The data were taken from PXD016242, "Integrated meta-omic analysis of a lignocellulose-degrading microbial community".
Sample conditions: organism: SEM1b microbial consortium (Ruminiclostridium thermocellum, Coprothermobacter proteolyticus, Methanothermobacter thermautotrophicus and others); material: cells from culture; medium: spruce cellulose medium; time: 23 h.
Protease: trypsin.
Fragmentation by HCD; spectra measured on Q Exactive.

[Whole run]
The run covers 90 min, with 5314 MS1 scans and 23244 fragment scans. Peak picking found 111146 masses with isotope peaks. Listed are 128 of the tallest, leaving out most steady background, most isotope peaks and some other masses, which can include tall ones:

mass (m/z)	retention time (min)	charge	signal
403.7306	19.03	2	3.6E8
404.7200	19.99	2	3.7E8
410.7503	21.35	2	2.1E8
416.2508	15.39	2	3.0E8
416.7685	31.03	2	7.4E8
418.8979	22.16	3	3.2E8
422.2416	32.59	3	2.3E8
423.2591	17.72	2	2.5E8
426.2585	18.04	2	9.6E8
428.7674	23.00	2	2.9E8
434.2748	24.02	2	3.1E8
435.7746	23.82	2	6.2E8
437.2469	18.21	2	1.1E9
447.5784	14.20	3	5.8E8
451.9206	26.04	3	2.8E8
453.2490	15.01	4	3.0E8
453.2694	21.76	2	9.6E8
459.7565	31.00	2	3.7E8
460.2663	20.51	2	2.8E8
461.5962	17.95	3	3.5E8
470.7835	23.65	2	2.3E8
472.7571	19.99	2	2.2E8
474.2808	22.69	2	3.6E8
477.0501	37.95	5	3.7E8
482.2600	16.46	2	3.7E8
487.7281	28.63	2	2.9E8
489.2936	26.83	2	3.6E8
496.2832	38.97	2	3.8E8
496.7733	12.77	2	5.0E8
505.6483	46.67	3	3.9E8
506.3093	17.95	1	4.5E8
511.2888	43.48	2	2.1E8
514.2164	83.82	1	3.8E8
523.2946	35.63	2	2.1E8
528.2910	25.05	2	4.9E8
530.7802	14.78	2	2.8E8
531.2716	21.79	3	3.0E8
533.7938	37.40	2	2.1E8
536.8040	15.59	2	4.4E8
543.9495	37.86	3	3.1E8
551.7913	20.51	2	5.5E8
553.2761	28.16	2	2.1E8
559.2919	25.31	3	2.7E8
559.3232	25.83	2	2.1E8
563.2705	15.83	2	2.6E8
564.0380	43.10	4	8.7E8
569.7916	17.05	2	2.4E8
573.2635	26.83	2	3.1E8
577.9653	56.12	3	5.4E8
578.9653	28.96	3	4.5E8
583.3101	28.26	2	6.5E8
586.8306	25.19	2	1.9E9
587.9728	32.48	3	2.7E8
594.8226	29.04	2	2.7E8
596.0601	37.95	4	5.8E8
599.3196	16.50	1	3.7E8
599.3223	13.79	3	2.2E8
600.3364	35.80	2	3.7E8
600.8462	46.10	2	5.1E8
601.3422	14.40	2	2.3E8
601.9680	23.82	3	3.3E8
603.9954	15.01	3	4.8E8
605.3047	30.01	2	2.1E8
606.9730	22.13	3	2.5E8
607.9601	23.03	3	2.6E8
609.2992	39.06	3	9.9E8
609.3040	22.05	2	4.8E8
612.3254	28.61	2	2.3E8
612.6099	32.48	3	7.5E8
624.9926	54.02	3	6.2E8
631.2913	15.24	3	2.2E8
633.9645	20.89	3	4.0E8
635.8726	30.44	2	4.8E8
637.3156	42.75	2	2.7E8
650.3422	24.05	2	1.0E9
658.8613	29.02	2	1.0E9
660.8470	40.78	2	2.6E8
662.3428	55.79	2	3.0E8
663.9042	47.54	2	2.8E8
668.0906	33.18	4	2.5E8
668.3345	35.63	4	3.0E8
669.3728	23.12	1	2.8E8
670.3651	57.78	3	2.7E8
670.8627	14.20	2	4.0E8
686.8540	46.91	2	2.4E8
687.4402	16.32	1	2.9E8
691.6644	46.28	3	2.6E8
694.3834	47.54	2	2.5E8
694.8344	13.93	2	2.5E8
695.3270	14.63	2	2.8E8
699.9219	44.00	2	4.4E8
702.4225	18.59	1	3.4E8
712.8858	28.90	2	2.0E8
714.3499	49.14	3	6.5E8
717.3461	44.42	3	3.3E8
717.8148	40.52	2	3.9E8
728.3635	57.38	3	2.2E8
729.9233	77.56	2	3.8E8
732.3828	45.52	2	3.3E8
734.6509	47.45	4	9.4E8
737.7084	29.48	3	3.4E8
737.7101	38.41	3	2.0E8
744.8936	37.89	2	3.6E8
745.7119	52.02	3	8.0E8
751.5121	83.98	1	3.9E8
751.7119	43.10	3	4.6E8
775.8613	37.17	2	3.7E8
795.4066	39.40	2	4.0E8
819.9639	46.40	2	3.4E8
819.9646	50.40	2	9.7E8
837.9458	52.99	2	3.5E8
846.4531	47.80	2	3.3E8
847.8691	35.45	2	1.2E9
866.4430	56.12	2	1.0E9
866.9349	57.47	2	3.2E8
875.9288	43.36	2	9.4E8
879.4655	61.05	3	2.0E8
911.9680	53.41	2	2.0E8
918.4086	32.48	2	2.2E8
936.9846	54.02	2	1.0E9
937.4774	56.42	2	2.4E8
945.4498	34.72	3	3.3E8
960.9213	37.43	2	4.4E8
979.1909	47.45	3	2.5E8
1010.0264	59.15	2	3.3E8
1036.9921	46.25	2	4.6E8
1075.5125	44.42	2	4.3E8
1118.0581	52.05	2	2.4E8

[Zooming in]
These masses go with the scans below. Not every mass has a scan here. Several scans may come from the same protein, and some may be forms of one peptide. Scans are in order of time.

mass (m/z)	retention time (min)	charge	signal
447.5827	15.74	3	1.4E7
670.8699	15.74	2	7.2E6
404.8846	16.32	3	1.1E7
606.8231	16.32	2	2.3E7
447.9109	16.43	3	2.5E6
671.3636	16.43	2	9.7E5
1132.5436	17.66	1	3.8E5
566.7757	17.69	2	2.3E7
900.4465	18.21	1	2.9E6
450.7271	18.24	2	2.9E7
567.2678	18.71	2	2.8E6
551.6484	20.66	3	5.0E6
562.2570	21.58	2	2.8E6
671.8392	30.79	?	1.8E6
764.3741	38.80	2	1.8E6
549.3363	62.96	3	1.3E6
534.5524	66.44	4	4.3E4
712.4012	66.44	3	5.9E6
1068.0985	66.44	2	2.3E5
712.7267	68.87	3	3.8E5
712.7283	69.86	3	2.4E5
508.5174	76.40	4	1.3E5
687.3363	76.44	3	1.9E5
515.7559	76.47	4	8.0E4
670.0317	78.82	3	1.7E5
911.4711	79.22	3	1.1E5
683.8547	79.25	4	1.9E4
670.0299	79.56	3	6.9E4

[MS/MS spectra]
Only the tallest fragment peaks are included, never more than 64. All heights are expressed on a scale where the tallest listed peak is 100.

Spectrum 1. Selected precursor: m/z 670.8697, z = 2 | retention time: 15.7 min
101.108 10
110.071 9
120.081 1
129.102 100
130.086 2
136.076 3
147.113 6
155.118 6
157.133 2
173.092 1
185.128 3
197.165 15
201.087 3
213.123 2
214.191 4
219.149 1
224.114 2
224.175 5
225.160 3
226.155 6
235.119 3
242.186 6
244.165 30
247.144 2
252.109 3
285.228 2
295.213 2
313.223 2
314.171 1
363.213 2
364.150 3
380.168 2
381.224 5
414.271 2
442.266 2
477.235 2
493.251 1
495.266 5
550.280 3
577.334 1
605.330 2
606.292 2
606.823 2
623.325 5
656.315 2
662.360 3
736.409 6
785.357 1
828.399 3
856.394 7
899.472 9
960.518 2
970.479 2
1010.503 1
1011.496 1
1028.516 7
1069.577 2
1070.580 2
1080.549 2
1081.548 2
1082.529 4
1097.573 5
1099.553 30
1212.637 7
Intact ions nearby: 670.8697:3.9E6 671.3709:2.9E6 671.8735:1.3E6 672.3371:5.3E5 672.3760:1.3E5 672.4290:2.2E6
What it could be: {"KIAEYLQNHPK": "secure"}
Source protein: O-acetylhomoserine/O-acetylserine sulfhydrylase (Cthe_1842, A3DGI4, Acetivibrio thermocellus)
Labelled peaks:
| m/z | ion |
|---|---|
| 101.108 | a1 |
| 110.071 | Imm-H |
| 129.102 | y1-18 |
| 130.086 | y1-17 |
| 136.076 | Imm-Y |
| 147.113 | y1 |
| 157.133 | int IA-28 |
| 173.092 | int AE-28 |
| 185.128 | int IA |
| 201.087 | int AE |
| 214.191 | a2 |
| 224.114 | int NH-28 |
| 224.175 | b2-18 |
| 225.160 | b2-17 |
| 226.155 | y2-18 |
| 235.119 | int HP |
| 242.186 | b2 |
| 244.165 | y2 |
| 252.109 | int NH |
| 285.228 | a3 |
| 295.213 | b3-18 |
| 313.223 | b3 |
| 314.171 | int IAE |
| 363.213 | y3-18 |
| 364.150 | int AEY |
| 380.168 | int QNH |
| 381.224 | y3 |
| 414.271 | a4 |
| 442.266 | b4 |
| 477.235 | int IAEY |
| 493.251 | int LQNH |
| 495.266 | y4 |
| 550.280 | y9^2 |
| 577.334 | a5 |
| 605.330 | b5 |
| 606.292 | y5-17 |
| 606.823 | y10^2 |
| 623.325 | y5 |
| 662.360 | parent-17^2 |
| 736.409 | y6 |
| 899.472 | y7 |
| 960.518 | b8 |
| 1010.503 | y8-18 |
| 1011.496 | y8-17 |
| 1028.516 | y8 |
| 1069.577 | a9 |
| 1070.580 | a9+i |
| 1080.549 | b9-17 |
| 1081.548 | y9-18 |
| 1082.529 | y9-17 |
| 1097.573 | b9 |
| 1099.553 | y9 |
| 1212.637 | y10 |

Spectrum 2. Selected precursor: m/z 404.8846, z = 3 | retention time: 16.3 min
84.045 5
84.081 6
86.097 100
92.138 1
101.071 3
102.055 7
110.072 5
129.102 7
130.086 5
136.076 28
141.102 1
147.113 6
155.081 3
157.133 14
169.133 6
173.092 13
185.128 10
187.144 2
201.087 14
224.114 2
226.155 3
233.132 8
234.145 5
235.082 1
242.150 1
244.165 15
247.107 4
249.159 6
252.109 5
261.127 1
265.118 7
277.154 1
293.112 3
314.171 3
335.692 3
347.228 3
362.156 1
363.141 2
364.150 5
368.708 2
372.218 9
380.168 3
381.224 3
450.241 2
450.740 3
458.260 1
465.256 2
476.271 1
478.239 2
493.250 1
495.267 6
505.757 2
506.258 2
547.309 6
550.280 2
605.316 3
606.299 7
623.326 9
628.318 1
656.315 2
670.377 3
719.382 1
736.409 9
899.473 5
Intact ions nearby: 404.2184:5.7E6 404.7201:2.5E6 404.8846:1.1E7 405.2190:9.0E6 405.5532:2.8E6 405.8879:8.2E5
Against scan 1, the neutral mass is about 128.09 Da lighter. The peaks in common include that scan's y1, y2, y3, y4, y5, y6, y7 and y9^2. Moved by the same mass: that scan's b3 to 185.128 (b2 here), b4 to 314.171 (b3 here).
What it could be: {"IAEYLQNHPK": "secure"}
Source protein: O-acetylhomoserine/O-acetylserine sulfhydrylase (Cthe_1842, A3DGI4, Acetivibrio thermocellus)
Labelled peaks:
| m/z | ion |
|---|---|
| 84.045 | Imm-E-18 |
| 84.081 | Imm-K-17 |
| 86.097 | Imm-L/I |
| 101.071 | Imm-Q |
| 102.055 | Imm-E |
| 110.072 | Imm-H |
| 129.102 | y1-18 |
| 130.086 | y1-17 |
| 136.076 | Imm-Y |
| 147.113 | y1 |
| 157.133 | a2 |
| 173.092 | int AE-28 |
| 185.128 | b2 |
| 201.087 | int AE |
| 224.114 | int NH-28 |
| 226.155 | y2-18 |
| 242.150 | int LQ |
| 244.165 | y2 |
| 249.159 | int YL-28 |
| 252.109 | int NH |
| 265.118 | int EY-28 |
| 277.154 | int YL |
| 293.112 | int EY |
| 314.171 | b3 |
| 364.150 | int AEY |
| 368.708 | y6^2 |
| 380.168 | int QNH |
| 381.224 | y3 |
| 450.241 | y7^2 |
| 450.740 | y7^2+i |
| 478.239 | y4-17 |
| 493.250 | int LQNH |
| 495.267 | y4 |
| 505.757 | y8-18^2 |
| 506.258 | y8-18^2+i |
| 550.280 | y9^2 |
| 606.299 | y5-17 |
| 623.326 | y5 |
| 719.382 | y6-17 |
| 736.409 | y6 |
| 899.473 | y7 |

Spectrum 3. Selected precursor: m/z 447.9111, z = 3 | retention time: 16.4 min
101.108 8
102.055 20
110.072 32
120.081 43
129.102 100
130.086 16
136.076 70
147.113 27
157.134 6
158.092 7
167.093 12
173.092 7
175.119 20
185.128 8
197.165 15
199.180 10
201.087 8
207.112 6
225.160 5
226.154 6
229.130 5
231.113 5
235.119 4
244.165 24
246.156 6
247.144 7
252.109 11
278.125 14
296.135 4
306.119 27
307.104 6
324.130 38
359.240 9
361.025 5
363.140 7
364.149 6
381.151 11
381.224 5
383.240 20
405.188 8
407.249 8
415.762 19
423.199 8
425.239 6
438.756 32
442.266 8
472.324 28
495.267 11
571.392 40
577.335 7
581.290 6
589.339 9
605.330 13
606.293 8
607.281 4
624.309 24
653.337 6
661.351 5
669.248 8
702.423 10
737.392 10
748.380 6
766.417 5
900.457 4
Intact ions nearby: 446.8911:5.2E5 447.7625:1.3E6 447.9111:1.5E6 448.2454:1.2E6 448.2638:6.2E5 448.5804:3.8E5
Compared with scan 1, this peptide measures about 0.99 Da heavier. Shared peaks include scan 1's b4, b5, y1, y2, y3 and y4. Moved by the same mass: scan 1's y5 to 624.309, y6 to 737.392, y7 to 900.457.
What it could be: {"KIAEYLQ(deam)NHPK": "probable", "KIAEYLQN(deam)HPK": "outside chance"}
The peaks do not settle the modification site.
Source protein: O-acetylhomoserine/O-acetylserine sulfhydrylase (Cthe_1842, A3DGI4, Acetivibrio thermocellus)
Labelled peaks for the first candidate:
| m/z | ion |
|---|---|
| 101.108 | a1 |
| 102.055 | Imm-E |
| 110.072 | Imm-H |
| 129.102 | y1-18 |
| 130.086 | y1-17 |
| 136.076 | Imm-Y |
| 147.113 | y1 |
| 225.160 | b2-17 |
| 226.154 | y2-18 |
| 244.165 | y2 |
| 364.149 | int AEY |
| 381.151 | int Q(deam)NH |
| 381.224 | y3 |
| 425.239 | b4-17 |
| 442.266 | b4 |
| 495.267 | y4 |
| 577.335 | a5 |
| 605.330 | b5 |
| 607.281 | y5-17 |
| 624.309 | y5 |
| 737.392 | y6 |
| 900.457 | y7 |

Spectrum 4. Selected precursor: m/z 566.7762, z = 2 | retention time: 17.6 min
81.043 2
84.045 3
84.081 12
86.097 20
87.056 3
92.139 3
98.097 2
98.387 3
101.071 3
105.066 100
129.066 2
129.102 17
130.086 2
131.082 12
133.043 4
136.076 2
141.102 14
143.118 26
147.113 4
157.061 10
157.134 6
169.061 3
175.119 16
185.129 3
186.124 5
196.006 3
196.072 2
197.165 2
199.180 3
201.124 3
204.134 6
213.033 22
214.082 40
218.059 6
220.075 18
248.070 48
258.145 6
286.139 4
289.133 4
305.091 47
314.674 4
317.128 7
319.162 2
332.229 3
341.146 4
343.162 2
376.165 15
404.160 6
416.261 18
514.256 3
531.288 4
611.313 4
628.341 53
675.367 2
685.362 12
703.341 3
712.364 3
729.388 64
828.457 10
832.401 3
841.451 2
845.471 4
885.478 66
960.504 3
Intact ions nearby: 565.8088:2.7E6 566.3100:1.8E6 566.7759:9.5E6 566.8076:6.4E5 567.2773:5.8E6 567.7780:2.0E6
What it could be: {"SC(cam)GVTPDQIR": "secure"}
Source protein: O-acetylhomoserine/O-acetylserine sulfhydrylase (Cthe_1842, A3DGI4, Acetivibrio thermocellus)
Labelled peaks:
| m/z | ion |
|---|---|
| 84.045 | Imm-Q-17 |
| 86.097 | Imm-L/I |
| 101.071 | Imm-Q |
| 133.043 | Imm-C(cam) |
| 175.119 | y1 |
| 201.124 | int VT |
| 218.059 | int C(cam)G |
| 220.075 | a2 |
| 248.070 | b2 |
| 258.145 | int GVT |
| 305.091 | b3 |
| 314.674 | y5^2 |
| 317.128 | int C(cam)GV |
| 341.146 | int PDQ |
| 376.165 | a4 |
| 404.160 | b4 |
| 416.261 | y3 |
| 531.288 | y4 |
| 611.313 | y5-17 |
| 628.341 | y5 |
| 712.364 | y6-17 |
| 729.388 | y6 |
| 828.457 | y7 |
| 885.478 | y8 |

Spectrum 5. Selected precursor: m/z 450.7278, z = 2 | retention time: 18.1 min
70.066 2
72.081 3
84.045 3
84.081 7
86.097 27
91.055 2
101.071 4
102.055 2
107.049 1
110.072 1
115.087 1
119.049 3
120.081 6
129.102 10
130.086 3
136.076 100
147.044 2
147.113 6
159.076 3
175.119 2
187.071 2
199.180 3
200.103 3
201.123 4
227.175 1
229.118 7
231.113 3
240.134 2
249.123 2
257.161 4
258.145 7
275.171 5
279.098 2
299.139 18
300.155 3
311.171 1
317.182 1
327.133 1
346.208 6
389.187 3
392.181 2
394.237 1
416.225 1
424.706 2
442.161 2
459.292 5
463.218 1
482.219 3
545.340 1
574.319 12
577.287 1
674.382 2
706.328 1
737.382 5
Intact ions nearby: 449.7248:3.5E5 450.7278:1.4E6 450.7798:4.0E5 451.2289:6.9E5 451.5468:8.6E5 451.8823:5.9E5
What it could be: {"YYDLAQK": "secure"}
Source protein: O-acetylhomoserine/O-acetylserine sulfhydrylase (Cthe_1842, A3DGI4, Acetivibrio thermocellus)
Labelled peaks:
| m/z | ion |
|---|---|
| 84.045 | Imm-Q-17 |
| 84.081 | Imm-K-17 |
| 86.097 | Imm-L/I |
| 101.071 | Imm-Q |
| 129.102 | y1-18 |
| 130.086 | y1-17 |
| 136.076 | Imm-Y |
| 147.113 | y1 |
| 200.103 | int AQ |
| 201.123 | int DL-28 |
| 229.118 | int DL |
| 257.161 | y2-18 |
| 258.145 | y2-17 |
| 275.171 | y2 |
| 279.098 | int YD |
| 299.139 | a2 |
| 300.155 | int DLA |
| 327.133 | b2 |
| 346.208 | y3 |
| 392.181 | int YDL |
| 442.161 | b3 |
| 459.292 | y4 |
| 463.218 | int YDLA |
| 574.319 | y5 |
| 737.382 | y6 |

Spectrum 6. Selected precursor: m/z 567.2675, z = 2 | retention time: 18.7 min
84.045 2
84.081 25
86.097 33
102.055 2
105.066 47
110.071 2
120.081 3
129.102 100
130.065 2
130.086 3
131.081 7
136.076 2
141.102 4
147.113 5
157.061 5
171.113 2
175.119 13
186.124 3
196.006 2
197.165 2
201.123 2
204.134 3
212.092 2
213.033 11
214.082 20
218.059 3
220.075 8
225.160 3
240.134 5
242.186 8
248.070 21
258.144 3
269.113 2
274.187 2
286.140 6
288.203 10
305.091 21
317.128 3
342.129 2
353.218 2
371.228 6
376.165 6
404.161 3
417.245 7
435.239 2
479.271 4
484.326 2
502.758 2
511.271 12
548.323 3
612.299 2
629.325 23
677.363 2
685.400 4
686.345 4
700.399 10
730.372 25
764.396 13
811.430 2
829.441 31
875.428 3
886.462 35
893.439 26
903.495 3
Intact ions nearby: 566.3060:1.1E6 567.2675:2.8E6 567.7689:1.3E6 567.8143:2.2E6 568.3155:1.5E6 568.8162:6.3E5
Against scan 4, the neutral mass is about 0.98 Da heavier. Recurring here: scan 4's b2, b3, b4 and y1. Shifted by that mass: that scan's y3 to 417.245, y5 to 629.325, y6 to 730.372, y7 to 829.441, y8 to 886.462.
What it could be: {"SC(cam)GVTPDQ(deam)IR": "secure"}
Source protein: O-acetylhomoserine/O-acetylserine sulfhydrylase (Cthe_1842, A3DGI4, Acetivibrio thermocellus)
Labelled peaks:
| m/z | ion |
|---|---|
| 86.097 | Imm-L/I |
| 175.119 | y1 |
| 220.075 | a2 |
| 240.134 | int GVT-18 |
| 248.070 | b2 |
| 258.144 | int GVT |
| 288.203 | y2 |
| 305.091 | b3 |
| 317.128 | int C(cam)GV |
| 342.129 | int PDQ(deam) |
| 376.165 | a4 |
| 404.161 | b4 |
| 417.245 | y3 |
| 612.299 | y5-17 |
| 629.325 | y5 |
| 730.372 | y6 |
| 811.430 | y7-18 |
| 829.441 | y7 |
| 886.462 | y8 |

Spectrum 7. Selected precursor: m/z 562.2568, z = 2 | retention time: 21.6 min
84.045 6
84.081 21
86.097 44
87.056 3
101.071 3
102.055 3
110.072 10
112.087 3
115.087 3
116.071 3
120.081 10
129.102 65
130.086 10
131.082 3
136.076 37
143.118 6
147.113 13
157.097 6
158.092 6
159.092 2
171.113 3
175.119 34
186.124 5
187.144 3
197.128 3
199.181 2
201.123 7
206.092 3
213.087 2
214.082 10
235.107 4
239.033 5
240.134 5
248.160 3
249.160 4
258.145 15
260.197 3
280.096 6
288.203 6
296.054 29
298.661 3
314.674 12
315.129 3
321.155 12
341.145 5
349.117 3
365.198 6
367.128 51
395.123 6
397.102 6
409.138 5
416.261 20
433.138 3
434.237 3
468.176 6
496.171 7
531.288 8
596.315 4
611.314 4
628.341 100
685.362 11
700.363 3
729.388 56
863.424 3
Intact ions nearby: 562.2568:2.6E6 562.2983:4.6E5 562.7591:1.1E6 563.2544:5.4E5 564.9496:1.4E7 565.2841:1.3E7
Against scan 4, the neutral mass is about 9.04 Da lighter. The peaks in common include that scan's y1, y3, y4, y5, y5^2 and y6. Shifted by that mass: that scan's b2 to 239.033, b3 to 296.054, b4 to 395.123.
What it could be: {"SC(triox)GVTPDQIR": "probable"}
Source protein: O-acetylhomoserine/O-acetylserine sulfhydrylase (Cthe_1842, A3DGI4, Acetivibrio thermocellus)
Labelled peaks:
| m/z | ion |
|---|---|
| 84.045 | Imm-Q-17 |
| 86.097 | Imm-L/I |
| 101.071 | Imm-Q |
| 112.087 | Imm-R-17 |
| 129.102 | int GV-28 |
| 157.097 | int GV |
| 158.092 | y1-17 |
| 175.119 | y1 |
| 201.123 | int VT |
| 213.087 | int PD |
| 239.033 | b2 |
| 240.134 | int GVT-18 |
| 258.145 | int GVT |
| 288.203 | y2 |
| 296.054 | b3 |
| 314.674 | y5^2 |
| 341.145 | int PDQ |
| 365.198 | y6^2 |
| 367.128 | a4 |
| 395.123 | b4 |
| 409.138 | int C(triox)GVT |
| 416.261 | y3 |
| 434.237 | y8-18^2 |
| 468.176 | a5 |
| 496.171 | b5 |
| 531.288 | y4 |
| 611.314 | y5-17 |
| 628.341 | y5 |
| 729.388 | y6 |

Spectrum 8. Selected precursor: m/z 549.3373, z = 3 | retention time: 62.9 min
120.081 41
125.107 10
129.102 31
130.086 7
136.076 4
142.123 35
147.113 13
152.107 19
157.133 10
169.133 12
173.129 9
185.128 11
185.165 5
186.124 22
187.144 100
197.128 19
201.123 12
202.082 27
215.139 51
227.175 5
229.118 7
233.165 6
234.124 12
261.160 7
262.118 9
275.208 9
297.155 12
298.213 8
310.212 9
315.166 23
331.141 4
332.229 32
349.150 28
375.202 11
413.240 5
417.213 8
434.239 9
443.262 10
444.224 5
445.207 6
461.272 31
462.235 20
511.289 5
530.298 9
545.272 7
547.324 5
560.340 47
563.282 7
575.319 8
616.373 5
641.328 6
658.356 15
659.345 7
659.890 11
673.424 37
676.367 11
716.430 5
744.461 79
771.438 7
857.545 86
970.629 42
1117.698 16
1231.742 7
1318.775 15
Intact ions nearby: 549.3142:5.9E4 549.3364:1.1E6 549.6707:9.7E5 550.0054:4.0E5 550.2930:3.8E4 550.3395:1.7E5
What it could be: {"LTLSNFLLAIVEGKK": "secure"}
Source protein: DAK2 domain protein (COPRO5265_0277, B5Y797, Coprothermobacter proteolyticus)
Labelled peaks:
| m/z | ion |
|---|---|
| 120.081 | Imm-F |
| 129.102 | y1-18 |
| 130.086 | y1-17 |
| 147.113 | y1 |
| 157.133 | int LA-28 |
| 173.129 | int LS-28 |
| 185.128 | int LA |
| 186.124 | int GK |
| 187.144 | a2 |
| 197.128 | b2-18 |
| 201.123 | int LS |
| 202.082 | int SN |
| 215.139 | b2 |
| 227.175 | int LL |
| 229.118 | int VE |
| 233.165 | int FL-28 |
| 234.124 | int NF-28 |
| 261.160 | int FL |
| 262.118 | int NF |
| 275.208 | y2 |
| 297.155 | int LSN-18 |
| 298.213 | int LLA |
| 310.212 | b3-18 |
| 315.166 | int LSN |
| 331.141 | int SNF-18 |
| 332.229 | y3 |
| 349.150 | int SNF |
| 375.202 | int NFL |
| 413.240 | int AIVE |
| 443.262 | y4-18 |
| 461.272 | y4 |
| 462.235 | int LSNF |
| 511.289 | b5-18 |
| 560.340 | y5 |
| 616.373 | y11^2 |
| 658.356 | b6-18 |
| 659.345 | b6-17 |
| 659.890 | y12^2 |
| 673.424 | y6 |
| 676.367 | b6 |
| 716.430 | y13^2 |
| 744.461 | y7 |
| 771.438 | b7-18 |
| 857.545 | y8 |
| 970.629 | y9 |
| 1117.698 | y10 |
| 1231.742 | y11 |
| 1318.775 | y12 |

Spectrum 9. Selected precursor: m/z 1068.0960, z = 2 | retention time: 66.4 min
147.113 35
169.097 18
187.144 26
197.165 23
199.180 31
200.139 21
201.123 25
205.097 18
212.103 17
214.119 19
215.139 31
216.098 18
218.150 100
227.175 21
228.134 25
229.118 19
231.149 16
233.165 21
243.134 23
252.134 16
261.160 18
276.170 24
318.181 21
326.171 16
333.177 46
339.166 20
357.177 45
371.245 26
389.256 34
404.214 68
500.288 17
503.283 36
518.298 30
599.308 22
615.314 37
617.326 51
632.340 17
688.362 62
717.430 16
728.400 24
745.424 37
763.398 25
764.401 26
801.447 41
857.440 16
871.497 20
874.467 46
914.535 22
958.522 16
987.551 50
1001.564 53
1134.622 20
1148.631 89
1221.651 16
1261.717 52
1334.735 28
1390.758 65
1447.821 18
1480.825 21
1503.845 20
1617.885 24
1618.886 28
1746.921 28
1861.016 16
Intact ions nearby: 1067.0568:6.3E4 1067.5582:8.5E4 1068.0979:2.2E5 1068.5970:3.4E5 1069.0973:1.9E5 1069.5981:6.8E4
What it could be: {"KFIENLEIFSLLANVADAK": "secure"}
Source protein: O-acetylhomoserine/O-acetylserine sulfhydrylase (Cthe_1842, A3DGI4, Acetivibrio thermocellus)
Labelled peaks:
| m/z | ion |
|---|---|
| 147.113 | y1 |
| 199.180 | int LL-28 |
| 200.139 | y2-18 |
| 201.123 | y2-17 |
| 214.119 | int NV |
| 215.139 | int IE-28 |
| 218.150 | y2 |
| 227.175 | int LL |
| 228.134 | int NL |
| 233.165 | int FI-28 |
| 243.134 | int IE |
| 261.160 | int FI |
| 276.170 | b2 |
| 333.177 | y3 |
| 339.166 | int IEN-18 |
| 357.177 | int IEN |
| 371.245 | b3-18 |
| 389.256 | b3 |
| 404.214 | y4 |
| 500.288 | b4-18 |
| 503.283 | y5 |
| 518.298 | b4 |
| 615.314 | b5-17 |
| 617.326 | y6 |
| 632.340 | b5 |
| 688.362 | y7 |
| 717.430 | a6 |
| 728.400 | b6-17 |
| 745.424 | b6 |
| 801.447 | y8 |
| 857.440 | b7-17 |
| 874.467 | b7 |
| 914.535 | y9 |
| 987.551 | b8 |
| 1001.564 | y10 |
| 1134.622 | b9 |
| 1148.631 | y11 |
| 1221.651 | b10 |
| 1261.717 | y12 |
| 1334.735 | b11 |
| 1390.758 | y13 |
| 1447.821 | b12 |
| 1503.845 | y14 |
| 1617.885 | y15 |
| 1618.886 | y15+i |
| 1746.921 | y16 |

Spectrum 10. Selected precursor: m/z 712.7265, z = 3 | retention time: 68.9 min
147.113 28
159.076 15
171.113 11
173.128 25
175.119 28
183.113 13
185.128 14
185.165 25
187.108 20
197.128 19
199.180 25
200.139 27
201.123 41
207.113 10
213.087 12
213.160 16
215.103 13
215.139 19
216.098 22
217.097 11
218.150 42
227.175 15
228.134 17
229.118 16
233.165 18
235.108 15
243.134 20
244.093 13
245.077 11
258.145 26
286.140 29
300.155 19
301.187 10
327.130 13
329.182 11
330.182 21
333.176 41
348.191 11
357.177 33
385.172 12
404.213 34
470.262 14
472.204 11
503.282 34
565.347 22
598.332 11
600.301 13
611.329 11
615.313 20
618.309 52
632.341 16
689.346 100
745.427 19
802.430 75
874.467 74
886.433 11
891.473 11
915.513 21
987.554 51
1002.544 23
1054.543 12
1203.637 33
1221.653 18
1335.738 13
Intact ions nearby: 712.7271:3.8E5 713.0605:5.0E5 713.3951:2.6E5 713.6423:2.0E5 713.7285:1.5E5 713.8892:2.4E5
Relative to scan 9, this peptide measures about 0.98 Da heavier. Recurring here: scan 9's b7, b8, b10, y1, y2, y3, y4 and y5. Shifted by that mass: that scan's y6 to 618.309, y7 to 689.346, y8 to 802.430, y9 to 915.513, y10 to 1002.544.
What it could be: {"KFIENLEIFSLLAN(deam)VADAK": "secure"}
Source protein: O-acetylhomoserine/O-acetylserine sulfhydrylase (Cthe_1842, A3DGI4, Acetivibrio thermocellus)
Labelled peaks:
| m/z | ion |
|---|---|
| 147.113 | y1 |
| 171.113 | int VA |
| 185.128 | int LA |
| 187.108 | int N(deam)V-28 |
| 199.180 | int LL-28 |
| 200.139 | y2-18 |
| 201.123 | y2-17 |
| 207.113 | int FS-28 |
| 215.103 | int N(deam)V |
| 215.139 | int IE-28 |
| 216.098 | int EN-28 |
| 217.097 | int FS-18 |
| 218.150 | y2 |
| 227.175 | int LL |
| 228.134 | int NL |
| 235.108 | int FS |
| 243.134 | int IE |
| 244.093 | int EN |
| 286.140 | int AN(deam)V |
| 300.155 | int LAN(deam) |
| 330.182 | int IFS-18 |
| 333.176 | y3 |
| 348.191 | int IFS |
| 357.177 | int IEN |
| 404.213 | y4 |
| 470.262 | int IENL |
| 503.282 | y5 |
| 600.301 | y6-18 |
| 611.329 | b10^2 |
| 615.313 | b5-17 |
| 618.309 | y6 |
| 632.341 | b5 |
| 689.346 | y7 |
| 745.427 | b6 |
| 802.430 | y8 |
| 874.467 | b7 |
| 915.513 | y9 |
| 987.554 | b8 |
| 1002.544 | y10 |
| 1203.637 | b10-18 |
| 1221.653 | b10 |

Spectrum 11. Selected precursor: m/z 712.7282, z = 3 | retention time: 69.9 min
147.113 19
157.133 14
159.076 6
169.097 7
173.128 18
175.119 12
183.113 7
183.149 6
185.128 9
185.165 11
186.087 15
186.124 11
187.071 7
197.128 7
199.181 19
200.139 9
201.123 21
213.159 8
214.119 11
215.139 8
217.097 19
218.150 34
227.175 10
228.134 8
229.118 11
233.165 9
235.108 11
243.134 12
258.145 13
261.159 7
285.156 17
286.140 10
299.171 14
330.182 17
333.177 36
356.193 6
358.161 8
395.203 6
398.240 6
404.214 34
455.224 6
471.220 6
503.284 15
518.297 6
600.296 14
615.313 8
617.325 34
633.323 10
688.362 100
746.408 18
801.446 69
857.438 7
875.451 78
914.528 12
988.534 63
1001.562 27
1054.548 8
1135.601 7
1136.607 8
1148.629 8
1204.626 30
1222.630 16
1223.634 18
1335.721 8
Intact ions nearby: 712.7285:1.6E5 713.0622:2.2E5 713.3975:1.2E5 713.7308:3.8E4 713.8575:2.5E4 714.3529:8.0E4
Same precursor as scan 10. A modification may sit on another residue here, which would move the fragments between the two sites. The peaks in common include that scan's y1, y2, y3, y4 and y5.
What it could be: {"KFIEN(deam)LEIFSLLANVADAK": "secure"}
Source protein: O-acetylhomoserine/O-acetylserine sulfhydrylase (Cthe_1842, A3DGI4, Acetivibrio thermocellus)
Labelled peaks:
| m/z | ion |
|---|---|
| 147.113 | y1 |
| 157.133 | int LA-28 |
| 159.076 | int AD-28 |
| 185.128 | int LA |
| 186.087 | int AN |
| 186.124 | b3-18^2 |
| 187.071 | int AD |
| 199.181 | int LL-28 |
| 200.139 | y2-18 |
| 201.123 | y2-17 |
| 214.119 | int NV |
| 215.139 | int IE-28 |
| 217.097 | int FS-18 |
| 218.150 | y2 |
| 227.175 | int LL |
| 229.118 | int N(deam)L |
| 233.165 | int FI-28 |
| 235.108 | int FS |
| 243.134 | int IE |
| 261.159 | int FI |
| 285.156 | int ANV |
| 286.140 | int VAD |
| 299.171 | int LAN |
| 333.177 | y3 |
| 356.193 | int ANVA |
| 358.161 | int IEN(deam) |
| 398.240 | int LANV |
| 404.214 | y4 |
| 503.284 | y5 |
| 518.297 | b4 |
| 600.296 | y6-17 |
| 615.313 | b5-18 |
| 617.325 | y6 |
| 633.323 | b5 |
| 688.362 | y7 |
| 746.408 | b6 |
| 801.446 | y8 |
| 857.438 | b7-18 |
| 875.451 | b7 |
| 914.528 | y9 |
| 988.534 | b8 |
| 1001.562 | y10 |
| 1135.601 | b9 |
| 1136.607 | b9+i |
| 1148.629 | y11 |
| 1204.626 | b10-18 |
| 1222.630 | b10 |
| 1223.634 | b10+i |
| 1335.721 | b11 |

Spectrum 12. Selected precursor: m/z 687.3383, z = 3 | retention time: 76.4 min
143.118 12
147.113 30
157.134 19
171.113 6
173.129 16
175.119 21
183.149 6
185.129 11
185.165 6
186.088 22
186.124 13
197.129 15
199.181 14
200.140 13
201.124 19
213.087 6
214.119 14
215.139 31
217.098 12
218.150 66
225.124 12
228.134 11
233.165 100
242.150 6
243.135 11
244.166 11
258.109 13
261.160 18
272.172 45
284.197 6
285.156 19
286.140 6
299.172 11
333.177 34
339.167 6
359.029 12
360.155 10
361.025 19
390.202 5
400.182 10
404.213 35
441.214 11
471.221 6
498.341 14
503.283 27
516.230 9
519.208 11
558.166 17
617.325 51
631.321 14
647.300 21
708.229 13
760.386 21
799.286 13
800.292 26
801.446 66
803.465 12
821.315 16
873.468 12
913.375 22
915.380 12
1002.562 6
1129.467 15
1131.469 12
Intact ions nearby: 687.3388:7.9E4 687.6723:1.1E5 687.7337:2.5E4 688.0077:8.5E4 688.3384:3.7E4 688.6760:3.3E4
Compared with scan 9, this peptide measures about 75.18 Da lighter. Shared peaks include scan 9's y1, y2, y3, y4, y5 and y8. Moved by the same mass: scan 9's b7 to 799.286 (b6 here).
What it could be: {"FIENLEIFSLLANVADAK and an iron(III) ion in place of three protons (+52.911 Da), position not fixed by the fragments": "probable"}
Source protein: O-acetylhomoserine/O-acetylserine sulfhydrylase (Cthe_1842, A3DGI4, Acetivibrio thermocellus)
Labelled peaks:
| m/z | ion |
|---|---|
| 147.113 | y1 |
| 200.140 | y2-18 |
| 201.124 | y2-17 |
| 218.150 | y2 |
| 233.165 | a2 |
| 258.109 | int ADA |
| 261.160 | b2 |
| 285.156 | int ANV |
| 286.140 | int VAD |
| 299.172 | int LAN |
| 333.177 | y3 |
| 390.202 | b3 |
| 400.182 | int NVAD |
| 404.213 | y4 |
| 503.283 | y5 |
| 617.325 | b5 |
| 799.286 | b6 |
| 801.446 | y8 |

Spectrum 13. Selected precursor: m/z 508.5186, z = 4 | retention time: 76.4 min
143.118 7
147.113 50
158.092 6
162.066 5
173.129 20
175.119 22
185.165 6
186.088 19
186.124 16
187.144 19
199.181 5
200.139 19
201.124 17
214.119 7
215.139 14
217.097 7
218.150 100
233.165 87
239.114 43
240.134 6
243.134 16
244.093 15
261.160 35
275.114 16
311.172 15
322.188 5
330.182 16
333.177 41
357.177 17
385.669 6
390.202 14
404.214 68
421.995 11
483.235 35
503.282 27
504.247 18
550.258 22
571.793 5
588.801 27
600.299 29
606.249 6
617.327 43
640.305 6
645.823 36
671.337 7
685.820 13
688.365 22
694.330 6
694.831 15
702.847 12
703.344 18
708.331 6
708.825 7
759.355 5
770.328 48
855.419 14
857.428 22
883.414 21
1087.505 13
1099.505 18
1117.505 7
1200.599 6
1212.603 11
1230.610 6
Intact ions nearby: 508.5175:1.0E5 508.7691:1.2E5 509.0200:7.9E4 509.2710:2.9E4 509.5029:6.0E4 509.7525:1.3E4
Compared with scan 12, the neutral mass is about 28.95 Da lighter. Shared peaks include that scan's b2, b3, b5, y1, y2, y3, y4 and y5. Shifted by that mass: that scan's b6 to 770.328.
What it could be: {"FIENLEIFSLLANVADAK and an aluminium ion in place of three protons (+23.958 Da), position not fixed by the fragments": "probable"}
Source protein: O-acetylhomoserine/O-acetylserine sulfhydrylase (Cthe_1842, A3DGI4, Acetivibrio thermocellus)
Labelled peaks:
| m/z | ion |
|---|---|
| 147.113 | y1 |
| 158.092 | int AN-28 |
| 186.088 | int AN |
| 186.124 | int NV-28 |
| 200.139 | y2-18 |
| 201.124 | y2-17 |
| 214.119 | int NV |
| 215.139 | int IE-28 |
| 218.150 | y2 |
| 233.165 | a2 |
| 243.134 | int IE |
| 244.093 | int EN |
| 261.160 | b2 |
| 333.177 | y3 |
| 357.177 | int IEN |
| 390.202 | b3 |
| 404.214 | y4 |
| 503.282 | y5 |
| 504.247 | b4 |
| 600.299 | b5-17 |
| 617.327 | b5 |
| 671.337 | y7-17 |
| 688.365 | y7 |
| 770.328 | b6 |
| 855.419 | a7 |
| 883.414 | b7 |
| 1099.505 | b9-18 |
| 1117.505 | b9 |

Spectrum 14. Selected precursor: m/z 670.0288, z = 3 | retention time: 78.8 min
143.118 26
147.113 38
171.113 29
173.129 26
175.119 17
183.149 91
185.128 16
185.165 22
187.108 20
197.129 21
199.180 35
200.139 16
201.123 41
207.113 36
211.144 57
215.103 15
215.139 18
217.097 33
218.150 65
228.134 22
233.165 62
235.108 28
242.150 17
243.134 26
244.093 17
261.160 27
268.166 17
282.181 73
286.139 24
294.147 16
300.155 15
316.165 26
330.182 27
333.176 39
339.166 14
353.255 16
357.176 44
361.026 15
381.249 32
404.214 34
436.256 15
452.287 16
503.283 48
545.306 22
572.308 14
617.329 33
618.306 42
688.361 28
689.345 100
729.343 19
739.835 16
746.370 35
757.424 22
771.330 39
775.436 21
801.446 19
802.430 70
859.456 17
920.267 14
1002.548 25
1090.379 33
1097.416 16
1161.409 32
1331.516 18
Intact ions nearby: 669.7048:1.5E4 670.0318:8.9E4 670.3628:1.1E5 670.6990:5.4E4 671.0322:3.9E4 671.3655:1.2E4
Relative to scan 10, this peptide measures about 128.09 Da lighter. Recurring here: scan 10's y2, y3, y4, y5, y6, y7, y8 and y10. Moved by the same mass: scan 10's b6 to 617.329 (b5 here), b7 to 746.370 (b6 here), b8 to 859.456 (b7 here).
What it could be: {"FIENLEIFSLLAN(deam)VADAK": "secure"}
Source protein: O-acetylhomoserine/O-acetylserine sulfhydrylase (Cthe_1842, A3DGI4, Acetivibrio thermocellus)
Labelled peaks:
| m/z | ion |
|---|---|
| 147.113 | y1 |
| 200.139 | y2-18 |
| 201.123 | y2-17 |
| 218.150 | y2 |
| 233.165 | a2 |
| 261.160 | b2 |
| 286.139 | int AN(deam)V |
| 300.155 | int LAN(deam) |
| 333.176 | y3 |
| 339.166 | int IEN-18 |
| 357.176 | int IEN |
| 404.214 | y4 |
| 503.283 | y5 |
| 617.329 | b5 |
| 618.306 | y6 |
| 689.345 | y7 |
| 729.343 | b6-17 |
| 746.370 | b6 |
| 802.430 | y8 |
| 859.456 | b7 |
| 1002.548 | y10 |

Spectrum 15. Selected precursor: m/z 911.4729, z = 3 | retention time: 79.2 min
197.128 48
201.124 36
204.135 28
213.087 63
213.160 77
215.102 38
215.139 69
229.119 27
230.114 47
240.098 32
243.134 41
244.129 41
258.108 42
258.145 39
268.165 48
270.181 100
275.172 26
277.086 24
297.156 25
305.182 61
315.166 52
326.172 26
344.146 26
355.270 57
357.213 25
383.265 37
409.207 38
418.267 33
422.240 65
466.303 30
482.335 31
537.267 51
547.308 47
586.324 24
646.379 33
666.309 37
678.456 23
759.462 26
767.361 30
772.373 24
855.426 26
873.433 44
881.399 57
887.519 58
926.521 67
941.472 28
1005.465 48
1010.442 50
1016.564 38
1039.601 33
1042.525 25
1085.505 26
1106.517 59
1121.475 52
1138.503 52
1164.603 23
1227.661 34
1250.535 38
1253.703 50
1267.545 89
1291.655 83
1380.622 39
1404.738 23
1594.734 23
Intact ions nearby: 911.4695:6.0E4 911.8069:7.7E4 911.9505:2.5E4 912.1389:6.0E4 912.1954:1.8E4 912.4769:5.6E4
What it could be: {"LVGIVTIDDIVDVIEQENTEDFQK": "secure"}
Source protein: Magnesium transporter MgtE (Cthe_1939, A3DGS8, Acetivibrio thermocellus)
Labelled peaks:
| m/z | ion |
|---|---|
| 213.160 | b2 |
| 258.145 | y2-17 |
| 270.181 | b3 |
| 275.172 | y2 |
| 344.146 | int IDD |
| 355.270 | a4 |
| 383.265 | b4 |
| 422.240 | y3 |
| 482.335 | b5 |
| 537.267 | y4 |
| 666.309 | y5 |
| 678.456 | b7-18 |
| 767.361 | y6 |
| 881.399 | y7 |
| 926.521 | b9 |
| 1010.442 | y8 |
| 1039.601 | b10 |
| 1121.475 | y9-17 |
| 1138.503 | y9 |
| 1253.703 | b12 |
| 1267.545 | y10 |
| 1380.622 | y11 |
| 1594.734 | y13 |

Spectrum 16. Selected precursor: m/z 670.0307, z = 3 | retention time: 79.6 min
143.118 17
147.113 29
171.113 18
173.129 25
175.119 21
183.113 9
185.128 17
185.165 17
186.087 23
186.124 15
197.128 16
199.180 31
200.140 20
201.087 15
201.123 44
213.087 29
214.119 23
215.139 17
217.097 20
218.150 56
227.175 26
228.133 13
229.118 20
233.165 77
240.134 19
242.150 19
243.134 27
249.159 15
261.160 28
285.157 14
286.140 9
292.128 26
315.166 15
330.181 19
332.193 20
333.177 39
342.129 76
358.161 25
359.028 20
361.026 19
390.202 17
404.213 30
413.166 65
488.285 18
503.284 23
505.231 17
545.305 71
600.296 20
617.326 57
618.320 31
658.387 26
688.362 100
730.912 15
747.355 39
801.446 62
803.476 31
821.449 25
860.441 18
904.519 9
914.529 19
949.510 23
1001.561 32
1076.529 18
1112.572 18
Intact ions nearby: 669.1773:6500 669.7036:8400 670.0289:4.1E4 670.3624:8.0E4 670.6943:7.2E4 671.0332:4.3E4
Same precursor as scan 14. A modification may sit on another residue here, which would move the fragments between the two sites. Recurring here: that scan's b2, y1, y2, y3, y4 and y5.
What it could be: {"FIEN(deam)LEIFSLLANVADAK": "secure"}
Source protein: O-acetylhomoserine/O-acetylserine sulfhydrylase (Cthe_1842, A3DGI4, Acetivibrio thermocellus)
Labelled peaks:
| m/z | ion |
|---|---|
| 143.118 | int VA-28 |
| 147.113 | y1 |
| 171.113 | int VA |
| 185.128 | int LA |
| 186.087 | int AN |
| 186.124 | int NV-28 |
| 199.180 | int LL-28 |
| 200.140 | y2-18 |
| 201.123 | y2-17 |
| 214.119 | int NV |
| 215.139 | int IE-28 |
| 218.150 | y2 |
| 227.175 | int LL |
| 229.118 | int N(deam)L |
| 233.165 | a2 |
| 243.134 | int IE |
| 261.160 | b2 |
| 285.157 | int ANV |
| 286.140 | int VAD |
| 315.166 | y3-18 |
| 333.177 | y3 |
| 358.161 | int IEN(deam) |
| 390.202 | b3 |
| 404.213 | y4 |
| 503.284 | y5 |
| 505.231 | b4 |
| 617.326 | y6 |
| 688.362 | y7 |
| 747.355 | b6 |
| 801.446 | y8 |
| 860.441 | b7 |
| 914.529 | y9 |
| 1001.561 | y10 |
| 1076.529 | b9-18 |

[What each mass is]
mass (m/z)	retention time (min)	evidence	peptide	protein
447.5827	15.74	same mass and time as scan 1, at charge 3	KIAEYLQNHPK	O-acetylhomoserine/O-acetylserine sulfhydrylase (A3DGI4)
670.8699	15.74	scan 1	KIAEYLQNHPK	O-acetylhomoserine/O-acetylserine sulfhydrylase (A3DGI4)
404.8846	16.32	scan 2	IAEYLQNHPK	O-acetylhomoserine/O-acetylserine sulfhydrylase (A3DGI4)
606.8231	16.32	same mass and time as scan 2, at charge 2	IAEYLQNHPK	O-acetylhomoserine/O-acetylserine sulfhydrylase (A3DGI4)
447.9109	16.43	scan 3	KIAEYLQ(deam)NHPK (site uncertain)	O-acetylhomoserine/O-acetylserine sulfhydrylase (A3DGI4)
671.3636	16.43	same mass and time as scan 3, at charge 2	KIAEYLQ(deam)NHPK (site uncertain)	O-acetylhomoserine/O-acetylserine sulfhydrylase (A3DGI4)
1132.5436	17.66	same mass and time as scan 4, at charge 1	SC(cam)GVTPDQIR	O-acetylhomoserine/O-acetylserine sulfhydrylase (A3DGI4)
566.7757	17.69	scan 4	SC(cam)GVTPDQIR	O-acetylhomoserine/O-acetylserine sulfhydrylase (A3DGI4)
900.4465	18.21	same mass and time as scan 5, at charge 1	YYDLAQK	O-acetylhomoserine/O-acetylserine sulfhydrylase (A3DGI4)
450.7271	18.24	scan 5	YYDLAQK	O-acetylhomoserine/O-acetylserine sulfhydrylase (A3DGI4)
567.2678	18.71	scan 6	SC(cam)GVTPDQ(deam)IR	O-acetylhomoserine/O-acetylserine sulfhydrylase (A3DGI4)
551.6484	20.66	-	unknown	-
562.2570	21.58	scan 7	SC(triox)GVTPDQIR	O-acetylhomoserine/O-acetylserine sulfhydrylase (A3DGI4)
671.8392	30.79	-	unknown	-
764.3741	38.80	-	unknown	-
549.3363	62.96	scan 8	LTLSNFLLAIVEGKK	DAK2 domain protein (B5Y797)
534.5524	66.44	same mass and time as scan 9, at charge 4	KFIENLEIFSLLANVADAK	O-acetylhomoserine/O-acetylserine sulfhydrylase (A3DGI4)
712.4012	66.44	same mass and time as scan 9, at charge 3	KFIENLEIFSLLANVADAK	O-acetylhomoserine/O-acetylserine sulfhydrylase (A3DGI4)
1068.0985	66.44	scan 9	KFIENLEIFSLLANVADAK	O-acetylhomoserine/O-acetylserine sulfhydrylase (A3DGI4)
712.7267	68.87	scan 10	KFIENLEIFSLLAN(deam)VADAK	O-acetylhomoserine/O-acetylserine sulfhydrylase (A3DGI4)
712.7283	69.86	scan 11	KFIEN(deam)LEIFSLLANVADAK	O-acetylhomoserine/O-acetylserine sulfhydrylase (A3DGI4)
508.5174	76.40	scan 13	FIENLEIFSLLANVADAK with an aluminium ion in place of three protons (+23.958 Da) (unlocalised)	O-acetylhomoserine/O-acetylserine sulfhydrylase (A3DGI4)
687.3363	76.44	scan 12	FIENLEIFSLLANVADAK with an iron(III) ion in place of three protons (+52.911 Da); the site is not settled	O-acetylhomoserine/O-acetylserine sulfhydrylase (A3DGI4)
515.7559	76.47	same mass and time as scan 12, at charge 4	FIENLEIFSLLANVADAK with an iron(III) ion in place of three protons (+52.911 Da) (unlocalised)	O-acetylhomoserine/O-acetylserine sulfhydrylase (A3DGI4)
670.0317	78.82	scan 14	FIENLEIFSLLAN(deam)VADAK	O-acetylhomoserine/O-acetylserine sulfhydrylase (A3DGI4)
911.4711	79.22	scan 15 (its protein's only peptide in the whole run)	LVGIVTIDDIVDVIEQENTEDFQK	Magnesium transporter MgtE (A3DGS8) (rests on one peptide)
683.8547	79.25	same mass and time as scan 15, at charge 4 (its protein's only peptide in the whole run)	LVGIVTIDDIVDVIEQENTEDFQK	Magnesium transporter MgtE (A3DGS8) (rests on one peptide)
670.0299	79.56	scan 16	FIEN(deam)LEIFSLLANVADAK	O-acetylhomoserine/O-acetylserine sulfhydrylase (A3DGI4)

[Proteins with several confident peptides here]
- Scans 1, 2, 3, 4, 5, 6, 7, 9, 10, 11, 12, 13, 14 and 16: 6 peptides of O-acetylhomoserine/O-acetylserine sulfhydrylase (Cthe_1842, A3DGI4, Acetivibrio thermocellus). These scans cover residues 304-314, 328-334, 357-375 and 396-405 of its 430 residues.